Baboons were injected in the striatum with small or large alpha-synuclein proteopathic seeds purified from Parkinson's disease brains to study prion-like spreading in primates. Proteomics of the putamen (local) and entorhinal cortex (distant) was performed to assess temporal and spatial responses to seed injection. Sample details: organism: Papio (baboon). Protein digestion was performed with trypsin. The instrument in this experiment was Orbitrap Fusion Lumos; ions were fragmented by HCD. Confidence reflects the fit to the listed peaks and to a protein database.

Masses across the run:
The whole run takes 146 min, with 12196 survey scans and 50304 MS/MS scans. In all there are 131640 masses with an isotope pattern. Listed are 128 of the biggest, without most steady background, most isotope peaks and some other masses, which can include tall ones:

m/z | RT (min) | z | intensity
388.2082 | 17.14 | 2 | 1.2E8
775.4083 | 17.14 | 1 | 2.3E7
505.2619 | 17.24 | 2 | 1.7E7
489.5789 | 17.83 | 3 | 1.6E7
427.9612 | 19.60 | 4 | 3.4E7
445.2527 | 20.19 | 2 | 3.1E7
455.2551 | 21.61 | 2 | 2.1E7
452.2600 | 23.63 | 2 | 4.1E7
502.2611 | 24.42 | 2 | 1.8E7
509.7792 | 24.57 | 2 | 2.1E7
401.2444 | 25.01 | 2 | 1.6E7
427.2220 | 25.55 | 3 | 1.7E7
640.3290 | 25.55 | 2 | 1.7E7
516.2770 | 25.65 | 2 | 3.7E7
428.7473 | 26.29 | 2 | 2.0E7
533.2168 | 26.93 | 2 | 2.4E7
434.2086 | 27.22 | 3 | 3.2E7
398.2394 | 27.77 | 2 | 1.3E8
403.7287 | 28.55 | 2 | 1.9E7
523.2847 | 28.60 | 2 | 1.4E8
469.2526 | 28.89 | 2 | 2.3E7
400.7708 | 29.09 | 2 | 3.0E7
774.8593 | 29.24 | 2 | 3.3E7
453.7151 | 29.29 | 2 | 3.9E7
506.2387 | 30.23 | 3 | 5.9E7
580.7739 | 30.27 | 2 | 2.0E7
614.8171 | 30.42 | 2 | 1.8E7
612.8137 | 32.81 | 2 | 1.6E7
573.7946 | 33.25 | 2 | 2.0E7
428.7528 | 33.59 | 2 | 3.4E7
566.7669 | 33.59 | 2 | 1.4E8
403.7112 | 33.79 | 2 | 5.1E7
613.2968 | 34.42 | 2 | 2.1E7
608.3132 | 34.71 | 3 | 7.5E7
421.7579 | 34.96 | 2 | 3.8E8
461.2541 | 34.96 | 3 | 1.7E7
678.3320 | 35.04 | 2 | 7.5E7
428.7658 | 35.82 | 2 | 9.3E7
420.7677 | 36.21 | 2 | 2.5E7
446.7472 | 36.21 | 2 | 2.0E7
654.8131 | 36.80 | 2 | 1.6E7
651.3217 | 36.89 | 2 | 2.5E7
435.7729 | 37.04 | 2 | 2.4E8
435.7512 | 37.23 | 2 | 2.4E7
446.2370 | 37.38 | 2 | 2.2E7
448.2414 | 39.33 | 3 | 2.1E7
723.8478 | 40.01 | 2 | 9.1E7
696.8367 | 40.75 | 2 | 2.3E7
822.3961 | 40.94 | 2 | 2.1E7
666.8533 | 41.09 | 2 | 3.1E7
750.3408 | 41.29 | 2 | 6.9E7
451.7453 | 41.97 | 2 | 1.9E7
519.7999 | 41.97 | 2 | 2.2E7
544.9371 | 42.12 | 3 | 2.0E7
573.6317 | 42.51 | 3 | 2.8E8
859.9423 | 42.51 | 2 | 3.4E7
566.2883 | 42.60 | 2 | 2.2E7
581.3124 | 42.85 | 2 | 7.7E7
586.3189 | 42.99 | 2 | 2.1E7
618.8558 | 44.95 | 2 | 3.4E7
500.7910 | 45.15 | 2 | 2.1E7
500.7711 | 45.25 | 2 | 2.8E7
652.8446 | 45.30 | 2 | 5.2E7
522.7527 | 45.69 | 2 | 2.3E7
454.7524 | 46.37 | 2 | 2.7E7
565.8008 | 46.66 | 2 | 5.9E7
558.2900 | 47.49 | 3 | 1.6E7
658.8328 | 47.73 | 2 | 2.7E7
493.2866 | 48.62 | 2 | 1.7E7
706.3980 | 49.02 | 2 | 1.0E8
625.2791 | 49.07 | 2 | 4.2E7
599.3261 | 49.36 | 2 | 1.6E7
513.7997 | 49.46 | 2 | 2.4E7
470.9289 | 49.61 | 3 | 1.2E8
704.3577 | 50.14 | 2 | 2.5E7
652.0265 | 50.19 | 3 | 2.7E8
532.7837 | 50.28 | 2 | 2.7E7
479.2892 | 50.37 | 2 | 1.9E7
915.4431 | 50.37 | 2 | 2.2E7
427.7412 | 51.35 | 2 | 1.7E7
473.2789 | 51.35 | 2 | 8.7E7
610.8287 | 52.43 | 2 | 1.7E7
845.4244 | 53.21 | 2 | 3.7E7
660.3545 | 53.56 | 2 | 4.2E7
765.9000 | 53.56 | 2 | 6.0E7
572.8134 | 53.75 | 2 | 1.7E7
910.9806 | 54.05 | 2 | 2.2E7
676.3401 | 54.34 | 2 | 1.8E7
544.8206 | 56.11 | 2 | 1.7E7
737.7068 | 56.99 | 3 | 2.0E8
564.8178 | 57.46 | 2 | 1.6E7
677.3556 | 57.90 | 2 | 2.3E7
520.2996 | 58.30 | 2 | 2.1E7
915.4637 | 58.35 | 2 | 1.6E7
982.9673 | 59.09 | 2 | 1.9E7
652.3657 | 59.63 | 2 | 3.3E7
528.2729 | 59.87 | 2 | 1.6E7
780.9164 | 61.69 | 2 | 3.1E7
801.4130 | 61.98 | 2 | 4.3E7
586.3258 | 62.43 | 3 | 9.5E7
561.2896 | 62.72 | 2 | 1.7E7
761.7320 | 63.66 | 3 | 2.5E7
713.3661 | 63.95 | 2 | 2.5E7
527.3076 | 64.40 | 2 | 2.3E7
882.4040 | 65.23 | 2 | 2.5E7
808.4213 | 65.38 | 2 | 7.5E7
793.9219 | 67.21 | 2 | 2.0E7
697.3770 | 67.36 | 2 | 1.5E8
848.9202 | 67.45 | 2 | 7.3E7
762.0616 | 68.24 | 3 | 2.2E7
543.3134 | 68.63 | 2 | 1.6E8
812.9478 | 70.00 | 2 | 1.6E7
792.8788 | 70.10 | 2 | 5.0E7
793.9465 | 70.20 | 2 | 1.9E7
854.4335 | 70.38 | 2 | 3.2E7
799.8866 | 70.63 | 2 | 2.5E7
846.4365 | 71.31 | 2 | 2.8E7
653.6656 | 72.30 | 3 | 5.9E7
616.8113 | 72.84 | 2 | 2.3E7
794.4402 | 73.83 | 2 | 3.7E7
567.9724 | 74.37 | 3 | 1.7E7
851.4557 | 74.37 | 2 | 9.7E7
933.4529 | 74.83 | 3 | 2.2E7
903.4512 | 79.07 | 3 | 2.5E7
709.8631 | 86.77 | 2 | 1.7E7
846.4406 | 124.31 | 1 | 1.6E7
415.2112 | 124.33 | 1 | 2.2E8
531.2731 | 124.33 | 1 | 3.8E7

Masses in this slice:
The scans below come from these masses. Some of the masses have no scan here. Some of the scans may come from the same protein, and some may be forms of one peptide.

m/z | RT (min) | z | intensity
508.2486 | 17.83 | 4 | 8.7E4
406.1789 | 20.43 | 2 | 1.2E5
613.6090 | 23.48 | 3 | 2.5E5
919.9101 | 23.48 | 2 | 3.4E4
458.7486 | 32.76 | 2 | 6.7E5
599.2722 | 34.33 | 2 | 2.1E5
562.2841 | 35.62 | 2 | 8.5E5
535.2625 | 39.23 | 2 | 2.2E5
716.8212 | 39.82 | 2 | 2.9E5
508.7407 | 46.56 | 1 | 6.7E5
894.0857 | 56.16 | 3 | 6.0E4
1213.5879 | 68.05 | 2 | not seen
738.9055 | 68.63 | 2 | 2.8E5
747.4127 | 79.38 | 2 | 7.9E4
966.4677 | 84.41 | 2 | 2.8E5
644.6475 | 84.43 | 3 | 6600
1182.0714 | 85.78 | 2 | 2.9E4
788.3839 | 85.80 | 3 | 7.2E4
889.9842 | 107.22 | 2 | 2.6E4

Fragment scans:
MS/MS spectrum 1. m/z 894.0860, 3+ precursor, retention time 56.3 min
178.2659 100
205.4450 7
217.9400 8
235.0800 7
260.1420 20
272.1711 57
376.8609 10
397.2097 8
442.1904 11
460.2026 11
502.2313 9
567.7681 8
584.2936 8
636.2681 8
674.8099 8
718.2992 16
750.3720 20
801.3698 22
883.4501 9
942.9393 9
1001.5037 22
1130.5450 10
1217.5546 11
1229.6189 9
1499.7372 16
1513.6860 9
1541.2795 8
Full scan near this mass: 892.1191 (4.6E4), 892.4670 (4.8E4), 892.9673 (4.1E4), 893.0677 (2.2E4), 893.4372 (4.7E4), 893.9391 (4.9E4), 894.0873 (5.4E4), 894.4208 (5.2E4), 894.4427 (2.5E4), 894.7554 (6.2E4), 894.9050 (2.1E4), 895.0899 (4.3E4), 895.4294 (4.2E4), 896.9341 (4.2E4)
Likeliest peptide: ERVPEAQTGQASDYGLFLSDEDPR
Posterior probability: 0.60
From: Talin 2 (A0A096NM98, Papio anubis), if the peptide is right
Identified fragments:
* 272.1711 = y2
* 397.2097 = internal-VPEA
* 584.2936 = b11(2+)
* 718.2992 = y6
* 1130.5450 = y10-18
* 1513.6860 = y13

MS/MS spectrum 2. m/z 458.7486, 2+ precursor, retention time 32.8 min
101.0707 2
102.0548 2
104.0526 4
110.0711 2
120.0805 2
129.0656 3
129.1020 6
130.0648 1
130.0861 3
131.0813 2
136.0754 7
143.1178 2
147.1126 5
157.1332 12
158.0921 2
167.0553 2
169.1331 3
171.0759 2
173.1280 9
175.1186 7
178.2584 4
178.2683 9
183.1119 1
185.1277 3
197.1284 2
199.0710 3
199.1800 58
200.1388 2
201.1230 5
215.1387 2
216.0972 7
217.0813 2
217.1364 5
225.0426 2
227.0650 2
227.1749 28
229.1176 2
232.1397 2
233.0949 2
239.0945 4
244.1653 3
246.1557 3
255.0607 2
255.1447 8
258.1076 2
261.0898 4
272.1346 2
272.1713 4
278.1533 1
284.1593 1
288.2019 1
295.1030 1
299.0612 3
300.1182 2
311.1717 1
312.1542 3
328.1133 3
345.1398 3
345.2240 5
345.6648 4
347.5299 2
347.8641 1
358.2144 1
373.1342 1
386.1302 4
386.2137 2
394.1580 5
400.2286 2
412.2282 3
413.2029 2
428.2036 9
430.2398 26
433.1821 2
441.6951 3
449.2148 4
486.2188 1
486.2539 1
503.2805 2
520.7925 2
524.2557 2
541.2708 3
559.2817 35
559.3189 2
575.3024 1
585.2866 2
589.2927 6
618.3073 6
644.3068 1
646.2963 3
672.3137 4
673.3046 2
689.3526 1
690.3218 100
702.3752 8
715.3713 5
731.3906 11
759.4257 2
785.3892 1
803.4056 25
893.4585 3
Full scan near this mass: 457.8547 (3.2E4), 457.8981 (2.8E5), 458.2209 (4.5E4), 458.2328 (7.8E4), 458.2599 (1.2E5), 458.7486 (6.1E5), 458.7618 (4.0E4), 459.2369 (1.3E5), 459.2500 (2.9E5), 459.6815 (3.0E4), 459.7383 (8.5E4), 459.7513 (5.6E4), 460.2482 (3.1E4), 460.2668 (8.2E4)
Likeliest peptide: ILMEGTPR
Posterior probability: 0.99
From: Probable proton-coupled zinc antiporter SLC30A3 (SLC30A3, A0A2I3N9Q5, Papio anubis)
Identified fragments:
* 102.0548 = immonium E
* 104.0526 = immonium M
* 158.0921 = y1-17
* 175.1186 = y1
* 199.1800 = a2
* 227.1749 = b2
* 233.0949 = internal-ME-28
* 255.1447 = y2-17
* 261.0898 = internal-ME
* 272.1713 = y2
* 345.6648 = y6(2+)
* 358.2144 = b3
* 412.2282 = y4-18
* 430.2398 = y4
* 541.2708 = y5-18
* 559.2817 = y5
* 672.3137 = y6-18
* 690.3218 = y6
* 785.3892 = y7-18
* 803.4056 = y7

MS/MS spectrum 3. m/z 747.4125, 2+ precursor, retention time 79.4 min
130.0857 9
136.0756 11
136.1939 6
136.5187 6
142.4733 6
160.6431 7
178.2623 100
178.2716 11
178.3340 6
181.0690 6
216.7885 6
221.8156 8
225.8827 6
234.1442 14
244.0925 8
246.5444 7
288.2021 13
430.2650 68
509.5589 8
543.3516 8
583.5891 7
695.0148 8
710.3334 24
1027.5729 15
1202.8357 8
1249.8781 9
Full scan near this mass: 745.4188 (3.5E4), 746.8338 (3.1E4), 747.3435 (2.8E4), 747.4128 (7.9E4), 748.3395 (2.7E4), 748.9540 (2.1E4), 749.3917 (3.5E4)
Likeliest peptide: [-17.0265]-QILENELQIPVSK
Posterior probability: 0.90
From: FAS-associated factor 1 (FAF1, A0A2I3LKV7, Papio anubis)
Identified fragments:
* 130.0857 = y1-17
* 234.1442 = y2
* 430.2650 = y4
* 543.3516 = y5
* 710.3334 = b6
* 1027.5729 = y9

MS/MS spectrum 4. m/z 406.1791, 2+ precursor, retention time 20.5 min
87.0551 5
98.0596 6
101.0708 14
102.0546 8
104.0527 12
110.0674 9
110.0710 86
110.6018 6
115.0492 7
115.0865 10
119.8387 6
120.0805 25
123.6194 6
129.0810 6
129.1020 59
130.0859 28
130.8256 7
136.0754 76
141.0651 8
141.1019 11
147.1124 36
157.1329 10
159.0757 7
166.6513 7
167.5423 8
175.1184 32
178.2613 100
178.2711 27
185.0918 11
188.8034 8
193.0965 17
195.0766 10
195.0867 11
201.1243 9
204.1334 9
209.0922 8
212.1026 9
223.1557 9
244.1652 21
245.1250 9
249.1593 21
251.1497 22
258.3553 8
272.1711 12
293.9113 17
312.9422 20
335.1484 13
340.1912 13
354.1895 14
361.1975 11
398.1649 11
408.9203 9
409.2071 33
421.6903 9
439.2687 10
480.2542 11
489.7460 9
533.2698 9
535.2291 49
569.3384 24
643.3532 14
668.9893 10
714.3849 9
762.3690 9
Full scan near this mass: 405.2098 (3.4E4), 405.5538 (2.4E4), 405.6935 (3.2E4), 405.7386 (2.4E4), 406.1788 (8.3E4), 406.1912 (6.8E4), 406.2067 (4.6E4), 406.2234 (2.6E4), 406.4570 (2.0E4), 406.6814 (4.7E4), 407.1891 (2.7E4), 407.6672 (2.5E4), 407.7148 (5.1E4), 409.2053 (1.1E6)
Likeliest peptide: no confident match

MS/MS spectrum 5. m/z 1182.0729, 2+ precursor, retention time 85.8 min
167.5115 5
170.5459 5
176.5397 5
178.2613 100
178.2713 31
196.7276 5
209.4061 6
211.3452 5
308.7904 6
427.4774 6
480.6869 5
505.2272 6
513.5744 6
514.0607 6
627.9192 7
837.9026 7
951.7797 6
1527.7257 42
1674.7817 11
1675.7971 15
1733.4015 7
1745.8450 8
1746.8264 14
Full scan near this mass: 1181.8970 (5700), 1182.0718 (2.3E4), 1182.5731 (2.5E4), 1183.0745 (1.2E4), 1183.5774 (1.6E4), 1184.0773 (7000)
Likeliest peptide: EIFDIAFPDEQAEAEALAVER
Posterior probability: 0.60
From: Lon protease homolog, mitochondrial (LONP1, A0A0A0MX20, Papio anubis), if the peptide is right
Identified fragments:
* 505.2272 = b4
* 837.9026 = y15(2+)
* 1527.7257 = y14
* 1674.7817 = y15
* 1675.7971 = y15+i
* 1745.8450 = y16

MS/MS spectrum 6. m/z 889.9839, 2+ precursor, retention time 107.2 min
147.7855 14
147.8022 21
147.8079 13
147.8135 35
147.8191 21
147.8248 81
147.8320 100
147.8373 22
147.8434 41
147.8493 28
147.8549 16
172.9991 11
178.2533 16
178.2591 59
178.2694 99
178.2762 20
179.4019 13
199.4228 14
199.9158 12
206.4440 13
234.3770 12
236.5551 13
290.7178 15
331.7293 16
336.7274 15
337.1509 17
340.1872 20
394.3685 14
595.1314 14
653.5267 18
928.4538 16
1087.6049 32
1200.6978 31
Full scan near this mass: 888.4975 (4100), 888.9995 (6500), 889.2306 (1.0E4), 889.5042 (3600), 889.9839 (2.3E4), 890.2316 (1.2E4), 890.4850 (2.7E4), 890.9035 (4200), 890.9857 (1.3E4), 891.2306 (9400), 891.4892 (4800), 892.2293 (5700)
Likeliest peptide: [-17.0265]-QQPLELAVQEVSSVLR
Posterior probability: 0.60
From: C2 calcium dependent domain containing 2 (C2CD2, A0A096NIV9, Papio anubis), if the peptide is right
Identified fragments:
* 337.1509 = b3
* 1087.6049 = y10
* 1200.6978 = y11

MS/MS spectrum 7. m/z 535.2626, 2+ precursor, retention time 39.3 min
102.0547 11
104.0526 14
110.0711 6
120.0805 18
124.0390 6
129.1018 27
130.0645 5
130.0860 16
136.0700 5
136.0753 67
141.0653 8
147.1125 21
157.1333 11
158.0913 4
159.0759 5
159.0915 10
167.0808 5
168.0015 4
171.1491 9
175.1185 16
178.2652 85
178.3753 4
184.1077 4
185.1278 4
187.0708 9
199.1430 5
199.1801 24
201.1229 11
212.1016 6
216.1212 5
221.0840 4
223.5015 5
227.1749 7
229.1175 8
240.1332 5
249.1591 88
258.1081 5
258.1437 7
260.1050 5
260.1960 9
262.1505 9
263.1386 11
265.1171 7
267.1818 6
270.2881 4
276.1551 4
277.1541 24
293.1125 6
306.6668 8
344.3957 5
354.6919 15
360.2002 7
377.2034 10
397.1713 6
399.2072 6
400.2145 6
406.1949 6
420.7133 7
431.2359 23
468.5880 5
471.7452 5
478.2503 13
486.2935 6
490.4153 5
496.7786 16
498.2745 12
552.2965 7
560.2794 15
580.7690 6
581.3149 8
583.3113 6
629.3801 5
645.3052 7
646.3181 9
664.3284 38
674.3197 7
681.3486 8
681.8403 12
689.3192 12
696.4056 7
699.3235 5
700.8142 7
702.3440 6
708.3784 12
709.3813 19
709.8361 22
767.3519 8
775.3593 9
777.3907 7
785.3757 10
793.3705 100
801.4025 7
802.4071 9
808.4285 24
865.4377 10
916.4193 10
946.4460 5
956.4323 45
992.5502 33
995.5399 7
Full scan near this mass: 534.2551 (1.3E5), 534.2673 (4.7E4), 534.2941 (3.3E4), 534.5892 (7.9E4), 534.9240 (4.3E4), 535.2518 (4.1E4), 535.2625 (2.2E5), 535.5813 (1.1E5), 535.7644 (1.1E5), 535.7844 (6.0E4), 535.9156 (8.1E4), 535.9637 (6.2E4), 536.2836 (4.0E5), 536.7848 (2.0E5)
Likeliest peptide: LYEWTTEK
Posterior probability: 0.99
From: DNA damage-binding protein 1 (DDB1, A0A096MLK1, Papio anubis)
Identified fragments:
* 102.0547 = immonium E
* 129.1018 = y1-18
* 130.0860 = y1-17
* 136.0753 = immonium Y
* 147.1125 = y1
* 159.0915 = immonium W
* 249.1591 = a2
* 258.1437 = y2-18
* 276.1551 = y2
* 277.1541 = b2
* 377.2034 = y3
* 406.1949 = b3
* 478.2503 = y4
* 646.3181 = y5-18
* 664.3284 = y5
* 775.3593 = y6-18
* 793.3705 = y6
* 956.4323 = y7

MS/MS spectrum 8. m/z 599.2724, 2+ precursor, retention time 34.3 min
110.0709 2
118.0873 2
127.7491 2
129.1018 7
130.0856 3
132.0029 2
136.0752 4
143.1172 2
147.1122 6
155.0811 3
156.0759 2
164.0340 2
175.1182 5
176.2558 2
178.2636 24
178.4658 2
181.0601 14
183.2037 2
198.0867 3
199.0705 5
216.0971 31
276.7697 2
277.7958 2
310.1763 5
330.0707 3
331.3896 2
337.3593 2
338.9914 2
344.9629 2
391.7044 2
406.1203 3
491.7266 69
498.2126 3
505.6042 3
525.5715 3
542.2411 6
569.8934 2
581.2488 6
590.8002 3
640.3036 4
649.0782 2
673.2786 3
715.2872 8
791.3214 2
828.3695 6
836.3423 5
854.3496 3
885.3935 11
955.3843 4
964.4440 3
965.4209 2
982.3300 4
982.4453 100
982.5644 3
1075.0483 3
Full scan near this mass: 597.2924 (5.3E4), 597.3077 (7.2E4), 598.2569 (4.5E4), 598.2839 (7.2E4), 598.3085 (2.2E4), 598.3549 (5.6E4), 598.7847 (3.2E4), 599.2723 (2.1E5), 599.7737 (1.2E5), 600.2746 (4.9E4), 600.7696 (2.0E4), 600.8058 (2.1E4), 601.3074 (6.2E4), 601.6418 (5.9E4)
Likeliest peptide: SQPGLC[+57.0215]NMYK
Posterior probability: 0.99
From: Myelin basic protein (MBP, A0A8I5NVH2, Papio anubis)
Identified fragments:
* 129.1018 = y1-18
* 130.0856 = y1-17
* 136.0752 = immonium Y
* 147.1122 = y1
* 155.0811 = internal-PG
* 198.0867 = b2-18
* 199.0705 = b2-17
* 216.0971 = b2
* 310.1763 = y2
* 406.1203 = internal-C[+57.0215]NM
* 491.7266 = y8(2+)
* 542.2411 = internal-PGLC[+57.0215]N
* 673.2786 = internal-PGLC[+57.0215]NM
* 715.2872 = y5
* 828.3695 = y6
* 885.3935 = y7
* 965.4209 = y8-17
* 982.4453 = y8

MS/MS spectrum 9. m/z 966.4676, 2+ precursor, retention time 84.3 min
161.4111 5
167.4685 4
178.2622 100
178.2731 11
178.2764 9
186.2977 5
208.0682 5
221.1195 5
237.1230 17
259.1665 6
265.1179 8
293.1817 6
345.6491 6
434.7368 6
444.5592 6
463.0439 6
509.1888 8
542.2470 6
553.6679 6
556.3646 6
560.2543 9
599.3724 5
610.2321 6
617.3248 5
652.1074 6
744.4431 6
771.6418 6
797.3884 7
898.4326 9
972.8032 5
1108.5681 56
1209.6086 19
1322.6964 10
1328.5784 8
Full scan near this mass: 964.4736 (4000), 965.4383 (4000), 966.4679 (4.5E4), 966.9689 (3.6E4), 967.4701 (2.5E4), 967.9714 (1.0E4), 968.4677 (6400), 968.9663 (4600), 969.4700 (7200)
Likeliest peptide: TYTDELTPIESAMSVFK
Posterior probability: 0.90
From: NADH dehydrogenase [ubiquinone] iron-sulfur protein 3, mitochondrial (NDUFS3, A0A096MXZ0, Papio anubis)
Identified fragments:
* 237.1230 = a2
* 265.1179 = b2
* 509.1888 = internal-YTDE
* 610.2321 = b5
* 898.4326 = y8
* 1108.5681 = y10
* 1209.6086 = y11
* 1322.6964 = y12

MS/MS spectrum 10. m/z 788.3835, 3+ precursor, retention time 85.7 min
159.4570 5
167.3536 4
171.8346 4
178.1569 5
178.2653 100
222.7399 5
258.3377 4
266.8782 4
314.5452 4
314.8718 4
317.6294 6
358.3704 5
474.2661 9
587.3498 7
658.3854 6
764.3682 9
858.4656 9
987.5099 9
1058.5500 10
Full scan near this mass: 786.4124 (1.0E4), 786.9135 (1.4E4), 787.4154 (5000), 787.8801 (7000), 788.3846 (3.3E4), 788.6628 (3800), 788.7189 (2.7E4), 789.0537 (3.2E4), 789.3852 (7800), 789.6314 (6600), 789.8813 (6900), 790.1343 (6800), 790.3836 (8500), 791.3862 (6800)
Likeliest peptide: EIFDIAFPDEQAEAEALAVER
Posterior probability: 0.90
From: Lon protease homolog, mitochondrial (LONP1, A0A0A0MX20, Papio anubis)
Identified fragments:
* 474.2661 = y4
* 587.3498 = y5
* 658.3854 = y6
* 764.3682 = y14(2+)
* 858.4656 = y8
* 987.5099 = y9
* 1058.5500 = y10

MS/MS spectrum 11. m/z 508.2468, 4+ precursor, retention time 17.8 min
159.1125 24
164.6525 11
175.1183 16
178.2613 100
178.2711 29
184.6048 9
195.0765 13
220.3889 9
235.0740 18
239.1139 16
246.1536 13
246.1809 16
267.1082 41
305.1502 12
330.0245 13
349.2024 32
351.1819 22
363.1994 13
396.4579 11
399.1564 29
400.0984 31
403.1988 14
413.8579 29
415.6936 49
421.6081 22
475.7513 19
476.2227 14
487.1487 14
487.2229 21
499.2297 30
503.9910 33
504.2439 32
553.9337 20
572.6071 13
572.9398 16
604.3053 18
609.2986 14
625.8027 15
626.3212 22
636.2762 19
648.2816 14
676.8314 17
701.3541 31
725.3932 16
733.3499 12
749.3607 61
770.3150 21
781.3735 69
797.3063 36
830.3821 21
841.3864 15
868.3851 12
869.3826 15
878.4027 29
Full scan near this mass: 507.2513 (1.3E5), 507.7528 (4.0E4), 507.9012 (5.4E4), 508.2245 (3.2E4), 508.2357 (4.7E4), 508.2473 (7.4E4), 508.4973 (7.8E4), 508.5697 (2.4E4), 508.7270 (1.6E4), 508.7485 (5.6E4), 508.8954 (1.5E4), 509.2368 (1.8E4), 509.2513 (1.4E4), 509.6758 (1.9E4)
Likeliest peptide: KADGPPGPHDGGDKPSAAEAR
Posterior probability: 0.90
From: TBC1 domain family member 10B (TBC1D10B, A0A096NMI3, Papio anubis)
Identified fragments:
* 175.1183 = y1
* 246.1536 = y2
* 351.1819 = y7(2+)
* 476.2227 = b15(3+)
* 503.9910 = precursor-17(4+)
* 504.2439 = precursor-17(4+)+i
* 572.6071 = y18(3+)
* 572.9398 = y18(3+)+i
* 604.3053 = y6
* 701.3541 = y7
* 781.3735 = y16(2+)

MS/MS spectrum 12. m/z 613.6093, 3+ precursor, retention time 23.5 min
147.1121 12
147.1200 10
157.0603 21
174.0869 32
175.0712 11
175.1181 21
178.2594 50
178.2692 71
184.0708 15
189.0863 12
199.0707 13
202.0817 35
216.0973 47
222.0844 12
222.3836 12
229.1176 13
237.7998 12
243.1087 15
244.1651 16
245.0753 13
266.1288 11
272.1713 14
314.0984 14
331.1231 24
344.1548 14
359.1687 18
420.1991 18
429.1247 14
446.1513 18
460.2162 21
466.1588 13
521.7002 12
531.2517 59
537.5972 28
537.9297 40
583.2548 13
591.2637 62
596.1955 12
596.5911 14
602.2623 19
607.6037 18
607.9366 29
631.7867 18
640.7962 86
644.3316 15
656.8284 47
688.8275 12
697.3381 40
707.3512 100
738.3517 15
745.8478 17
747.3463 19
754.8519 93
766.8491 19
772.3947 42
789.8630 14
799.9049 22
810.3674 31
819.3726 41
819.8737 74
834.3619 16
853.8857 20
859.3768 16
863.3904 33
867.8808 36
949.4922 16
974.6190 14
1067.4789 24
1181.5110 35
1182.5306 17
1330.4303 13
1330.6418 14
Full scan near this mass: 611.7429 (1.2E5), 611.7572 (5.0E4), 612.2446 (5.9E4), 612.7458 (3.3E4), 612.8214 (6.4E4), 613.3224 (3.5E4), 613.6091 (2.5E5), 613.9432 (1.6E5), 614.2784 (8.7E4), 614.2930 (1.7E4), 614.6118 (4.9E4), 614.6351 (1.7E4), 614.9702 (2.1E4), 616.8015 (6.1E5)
Likeliest peptide: NSEDLVNAEEKHETHS
Posterior probability: 0.99
From: Phosphodiesterase (PDE1A, A0A2I3N850, Papio anubis)
Identified fragments:
* 174.0869 = a2
* 184.0708 = b2-18
* 202.0817 = b2
* 243.1087 = y2
* 314.0984 = b3-17
* 331.1231 = b3
* 344.1548 = y3
* 429.1247 = b4-17
* 446.1513 = b4
* 591.2637 = y10(2+)
* 607.6037 = precursor-18(3+)
* 607.9366 = precursor-17(3+)
* 631.7867 = y11-18(2+)
* 640.7962 = y11(2+)
* 688.8275 = y12-17(2+)
* 697.3381 = y12(2+)
* 738.3517 = y6
* 745.8478 = y13-18(2+)
* 754.8519 = y13(2+)
* 810.3674 = y14-18(2+)
* 819.3726 = y14(2+)
* 819.8737 = y14(2+)+i
* 853.8857 = y15-18(2+)
* 1067.4789 = y9
* 1181.5110 = y10

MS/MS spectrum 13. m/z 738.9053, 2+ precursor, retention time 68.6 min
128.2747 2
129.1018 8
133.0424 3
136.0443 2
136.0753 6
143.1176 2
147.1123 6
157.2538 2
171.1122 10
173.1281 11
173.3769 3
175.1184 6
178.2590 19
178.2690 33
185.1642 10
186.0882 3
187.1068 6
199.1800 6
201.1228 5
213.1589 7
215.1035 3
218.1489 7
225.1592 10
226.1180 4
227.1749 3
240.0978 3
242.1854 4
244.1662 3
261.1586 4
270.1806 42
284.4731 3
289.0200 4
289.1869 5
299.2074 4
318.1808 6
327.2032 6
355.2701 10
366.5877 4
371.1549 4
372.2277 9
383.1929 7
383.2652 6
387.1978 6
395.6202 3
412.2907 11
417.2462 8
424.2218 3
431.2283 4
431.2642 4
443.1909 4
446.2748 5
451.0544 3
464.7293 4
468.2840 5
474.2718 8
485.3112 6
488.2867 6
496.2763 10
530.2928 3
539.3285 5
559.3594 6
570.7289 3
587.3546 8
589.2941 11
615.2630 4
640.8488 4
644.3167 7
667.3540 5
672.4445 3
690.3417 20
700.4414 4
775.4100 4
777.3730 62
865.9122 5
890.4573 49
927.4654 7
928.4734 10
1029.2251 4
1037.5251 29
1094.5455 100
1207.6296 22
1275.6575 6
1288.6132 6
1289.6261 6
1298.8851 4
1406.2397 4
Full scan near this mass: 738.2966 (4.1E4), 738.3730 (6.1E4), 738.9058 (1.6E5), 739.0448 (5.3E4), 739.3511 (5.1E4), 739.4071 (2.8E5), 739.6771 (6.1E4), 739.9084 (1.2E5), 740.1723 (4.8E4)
Likeliest peptide: LGVLGFLSTGDQAAK
Posterior probability: 0.99
From: Neuroligin 2 (NLGN2, A0A2I3M7Z8, Papio anubis)
Identified fragments:
* 129.1018 = y1-18
* 143.1176 = a2
* 147.1123 = y1
* 171.1122 = b2
* 185.1642 = internal-VL-28
* 201.1228 = y2-17
* 213.1589 = internal-VL
* 218.1489 = y2
* 242.1854 = a3
* 261.1586 = internal-FL
* 270.1806 = b3
* 289.1869 = y3
* 318.1808 = internal-LGF
* 327.2032 = internal-GVLG
* 355.2701 = a4
* 383.2652 = b4
* 417.2462 = y4
* 431.2642 = internal-LGFL
* 559.3594 = a6
* 587.3546 = b6
* 589.2941 = y6
* 672.4445 = a7
* 690.3417 = y7
* 700.4414 = b7
* 777.3730 = y8
* 890.4573 = y9
* 1037.5251 = y10
* 1094.5455 = y11
* 1207.6296 = y12

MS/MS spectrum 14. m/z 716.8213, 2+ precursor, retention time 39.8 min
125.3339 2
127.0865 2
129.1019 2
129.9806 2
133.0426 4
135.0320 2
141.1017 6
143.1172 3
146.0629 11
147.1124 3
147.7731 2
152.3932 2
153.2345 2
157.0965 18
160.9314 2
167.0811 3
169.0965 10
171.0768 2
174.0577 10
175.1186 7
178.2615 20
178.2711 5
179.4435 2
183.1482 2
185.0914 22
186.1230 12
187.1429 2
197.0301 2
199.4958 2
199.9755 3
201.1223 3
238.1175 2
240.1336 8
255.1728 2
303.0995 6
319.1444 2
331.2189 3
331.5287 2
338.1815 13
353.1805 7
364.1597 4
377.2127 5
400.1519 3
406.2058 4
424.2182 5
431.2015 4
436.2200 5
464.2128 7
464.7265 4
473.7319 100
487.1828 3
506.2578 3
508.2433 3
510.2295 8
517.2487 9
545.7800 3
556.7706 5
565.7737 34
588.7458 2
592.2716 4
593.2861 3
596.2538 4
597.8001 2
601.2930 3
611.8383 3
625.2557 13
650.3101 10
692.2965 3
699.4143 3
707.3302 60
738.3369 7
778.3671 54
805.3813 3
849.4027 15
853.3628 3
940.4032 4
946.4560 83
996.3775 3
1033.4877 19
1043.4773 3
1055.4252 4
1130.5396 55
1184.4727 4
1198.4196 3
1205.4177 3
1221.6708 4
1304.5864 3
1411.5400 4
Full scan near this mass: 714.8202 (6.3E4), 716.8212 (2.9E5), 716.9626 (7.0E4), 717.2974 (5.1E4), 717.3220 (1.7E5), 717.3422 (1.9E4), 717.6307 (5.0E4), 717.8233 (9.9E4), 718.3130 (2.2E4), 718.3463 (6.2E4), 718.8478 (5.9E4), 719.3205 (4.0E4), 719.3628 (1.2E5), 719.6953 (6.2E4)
Likeliest peptide: [+42.0106]-MEPSPAAGGSETTR
Posterior probability: 0.99
From: Probable proton-coupled zinc antiporter SLC30A3 (SLC30A3, A0A2I3N9Q5, Papio anubis)
Identified fragments:
* 141.1017 = internal-PA-28
* 146.0629 = a1
* 157.0965 = internal-PS-28
* 167.0811 = internal-PS-18
* 169.0965 = internal-PA
* 174.0577 = b1
* 175.1186 = y1
* 185.0914 = internal-PS
* 240.1336 = internal-PAA
* 303.0995 = b2
* 353.1805 = internal-PSPA
* 377.2127 = y3
* 400.1519 = b3
* 424.2182 = internal-PSPAA
* 464.7265 = y10-18(2+)
* 473.7319 = y10(2+)
* 487.1828 = b4
* 506.2578 = y4
* 508.2433 = y11-18(2+)
* 517.2487 = y11(2+)
* 556.7706 = y12-18(2+)
* 565.7737 = y12(2+)
* 593.2861 = y5
* 650.3101 = y6
* 707.3302 = y7
* 778.3671 = y8
* 849.4027 = y9
* 946.4560 = y10
* 1033.4877 = y11
* 1130.5396 = y12

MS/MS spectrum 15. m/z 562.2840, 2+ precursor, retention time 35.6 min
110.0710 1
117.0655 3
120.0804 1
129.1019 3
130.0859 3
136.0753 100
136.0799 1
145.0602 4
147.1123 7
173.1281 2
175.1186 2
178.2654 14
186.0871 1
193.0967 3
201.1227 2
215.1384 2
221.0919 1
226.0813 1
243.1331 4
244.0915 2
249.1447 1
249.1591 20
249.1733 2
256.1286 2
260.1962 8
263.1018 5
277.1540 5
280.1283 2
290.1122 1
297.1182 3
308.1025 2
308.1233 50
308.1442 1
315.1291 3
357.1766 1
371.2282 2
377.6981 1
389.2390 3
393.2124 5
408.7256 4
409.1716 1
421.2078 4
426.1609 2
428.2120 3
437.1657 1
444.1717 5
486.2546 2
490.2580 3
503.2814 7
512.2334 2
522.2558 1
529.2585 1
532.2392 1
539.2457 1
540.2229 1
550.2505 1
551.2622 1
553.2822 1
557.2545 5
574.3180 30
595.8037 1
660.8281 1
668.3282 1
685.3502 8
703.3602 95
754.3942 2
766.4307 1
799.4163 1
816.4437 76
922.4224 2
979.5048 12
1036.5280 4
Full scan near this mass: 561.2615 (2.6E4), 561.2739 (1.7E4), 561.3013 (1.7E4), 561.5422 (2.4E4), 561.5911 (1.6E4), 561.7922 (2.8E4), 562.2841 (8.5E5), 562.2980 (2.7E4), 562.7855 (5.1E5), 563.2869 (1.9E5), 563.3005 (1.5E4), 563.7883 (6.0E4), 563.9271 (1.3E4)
Likeliest peptide: SGYIEANELK
Posterior probability: 0.99
From: Calbindin 2 (CALB2, A0A2I3N0D7, Papio anubis)
Identified fragments:
* 117.0655 = a2
* 129.1019 = y1-18
* 130.0859 = y1-17
* 136.0753 = immonium Y
* 145.0602 = b2
* 147.1123 = y1
* 186.0871 = internal-AN
* 193.0967 = internal-GY-28
* 215.1384 = internal-IE-28
* 221.0919 = internal-GY
* 226.0813 = internal-NE-18
* 243.1331 = internal-IE
* 244.0915 = internal-NE
* 249.1591 = internal-YI-28
* 260.1962 = y2
* 277.1540 = internal-YI
* 280.1283 = a3
* 290.1122 = b3-18
* 297.1182 = internal-EAN-18
* 308.1233 = b3
* 315.1291 = internal-EAN
* 357.1766 = internal-NEL
* 371.2282 = y3-18
* 389.2390 = y3
* 393.2124 = a4
* 408.7256 = y7(2+)
* 421.2078 = b4
* 428.2120 = internal-IEAN
* 444.1717 = internal-EANE
* 486.2546 = y4-17
* 490.2580 = y8(2+)
* 503.2814 = y4
* 522.2558 = a5
* 532.2392 = b5-18
* 550.2505 = b5
* 553.2822 = precursor-18(2+)
* 574.3180 = y5
* 685.3502 = y6-18
* 703.3602 = y6
* 799.4163 = y7-17
* 816.4437 = y7
* 979.5048 = y8
* 1036.5280 = y9

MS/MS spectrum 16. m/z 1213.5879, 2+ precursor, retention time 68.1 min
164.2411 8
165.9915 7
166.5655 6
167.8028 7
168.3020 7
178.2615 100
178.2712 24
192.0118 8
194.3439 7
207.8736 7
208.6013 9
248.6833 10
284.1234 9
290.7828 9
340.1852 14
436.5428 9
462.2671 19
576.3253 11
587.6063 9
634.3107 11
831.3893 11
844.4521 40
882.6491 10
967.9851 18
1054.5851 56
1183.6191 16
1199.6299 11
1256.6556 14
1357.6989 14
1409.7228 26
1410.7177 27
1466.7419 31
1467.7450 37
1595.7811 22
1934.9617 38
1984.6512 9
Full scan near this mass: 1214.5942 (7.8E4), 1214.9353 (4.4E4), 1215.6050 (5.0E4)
Likeliest peptide: GAEYAPLEEGPEEPLPLGN[+0.9840]TSVR
Posterior probability: 0.90
From: Probable proton-coupled zinc antiporter SLC30A3 (SLC30A3, A0A2I3N9Q5, Papio anubis)
Identified fragments:
* 284.1234 = internal-EGP
* 340.1852 = internal-PLE
* 462.2671 = y4
* 634.3107 = y6
* 831.3893 = b8
* 844.4521 = y8
* 967.9851 = y18(2+)
* 1054.5851 = y10
* 1183.6191 = y11
* 1409.7228 = y13
* 1410.7177 = y13+i
* 1466.7419 = y14
* 1467.7450 = y14+i
* 1595.7811 = y15
* 1934.9617 = y18

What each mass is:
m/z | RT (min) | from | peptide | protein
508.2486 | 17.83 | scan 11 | KADGPPGPHDGGDKPSAAEAR | TBC1D10B
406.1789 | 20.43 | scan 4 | unknown | -
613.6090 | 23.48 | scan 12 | NSEDLVNAEEKHETHS | PDE1A
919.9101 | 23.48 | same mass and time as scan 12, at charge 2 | NSEDLVNAEEKHETHS | PDE1A
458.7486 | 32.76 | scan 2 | ILMEGTPR | SLC30A3
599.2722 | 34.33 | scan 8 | SQPGLC[+57.0215]NMYK | MBP
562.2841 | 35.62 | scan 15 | SGYIEANELK | CALB2
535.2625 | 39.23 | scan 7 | LYEWTTEK | DDB1
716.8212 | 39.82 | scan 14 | [+42.0106]-MEPSPAAGGSETTR | SLC30A3
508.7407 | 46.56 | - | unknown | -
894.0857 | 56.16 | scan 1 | ERVPEAQTGQASDYGLFLSDEDPR (uncertain) | Talin 2 (A0A096NM98), if the peptide is right
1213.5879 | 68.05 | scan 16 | GAEYAPLEEGPEEPLPLGN[+0.9840]TSVR | SLC30A3
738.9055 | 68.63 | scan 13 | LGVLGFLSTGDQAAK | NLGN2
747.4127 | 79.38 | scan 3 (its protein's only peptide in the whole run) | [-17.0265]-QILENELQIPVSK | FAF1 (rests on one peptide)
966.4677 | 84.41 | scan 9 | TYTDELTPIESAMSVFK | NDUFS3
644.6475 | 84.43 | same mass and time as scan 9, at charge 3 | TYTDELTPIESAMSVFK | NDUFS3
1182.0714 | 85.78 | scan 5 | EIFDIAFPDEQAEAEALAVER (uncertain) | LONP1, if the peptide is right
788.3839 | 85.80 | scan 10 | EIFDIAFPDEQAEAEALAVER | LONP1
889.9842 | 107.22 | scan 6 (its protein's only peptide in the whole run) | [-17.0265]-QQPLELAVQEVSSVLR (uncertain) | C2CD2, if the peptide is right (rests on one peptide)

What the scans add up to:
- Scans 2, 14 and 16: 3 peptides of Probable proton-coupled zinc antiporter SLC30A3 (SLC30A3, A0A2I3N9Q5, Papio anubis). These scans cover residues 1-14, 211-233 and 291-298 of its 388 residues.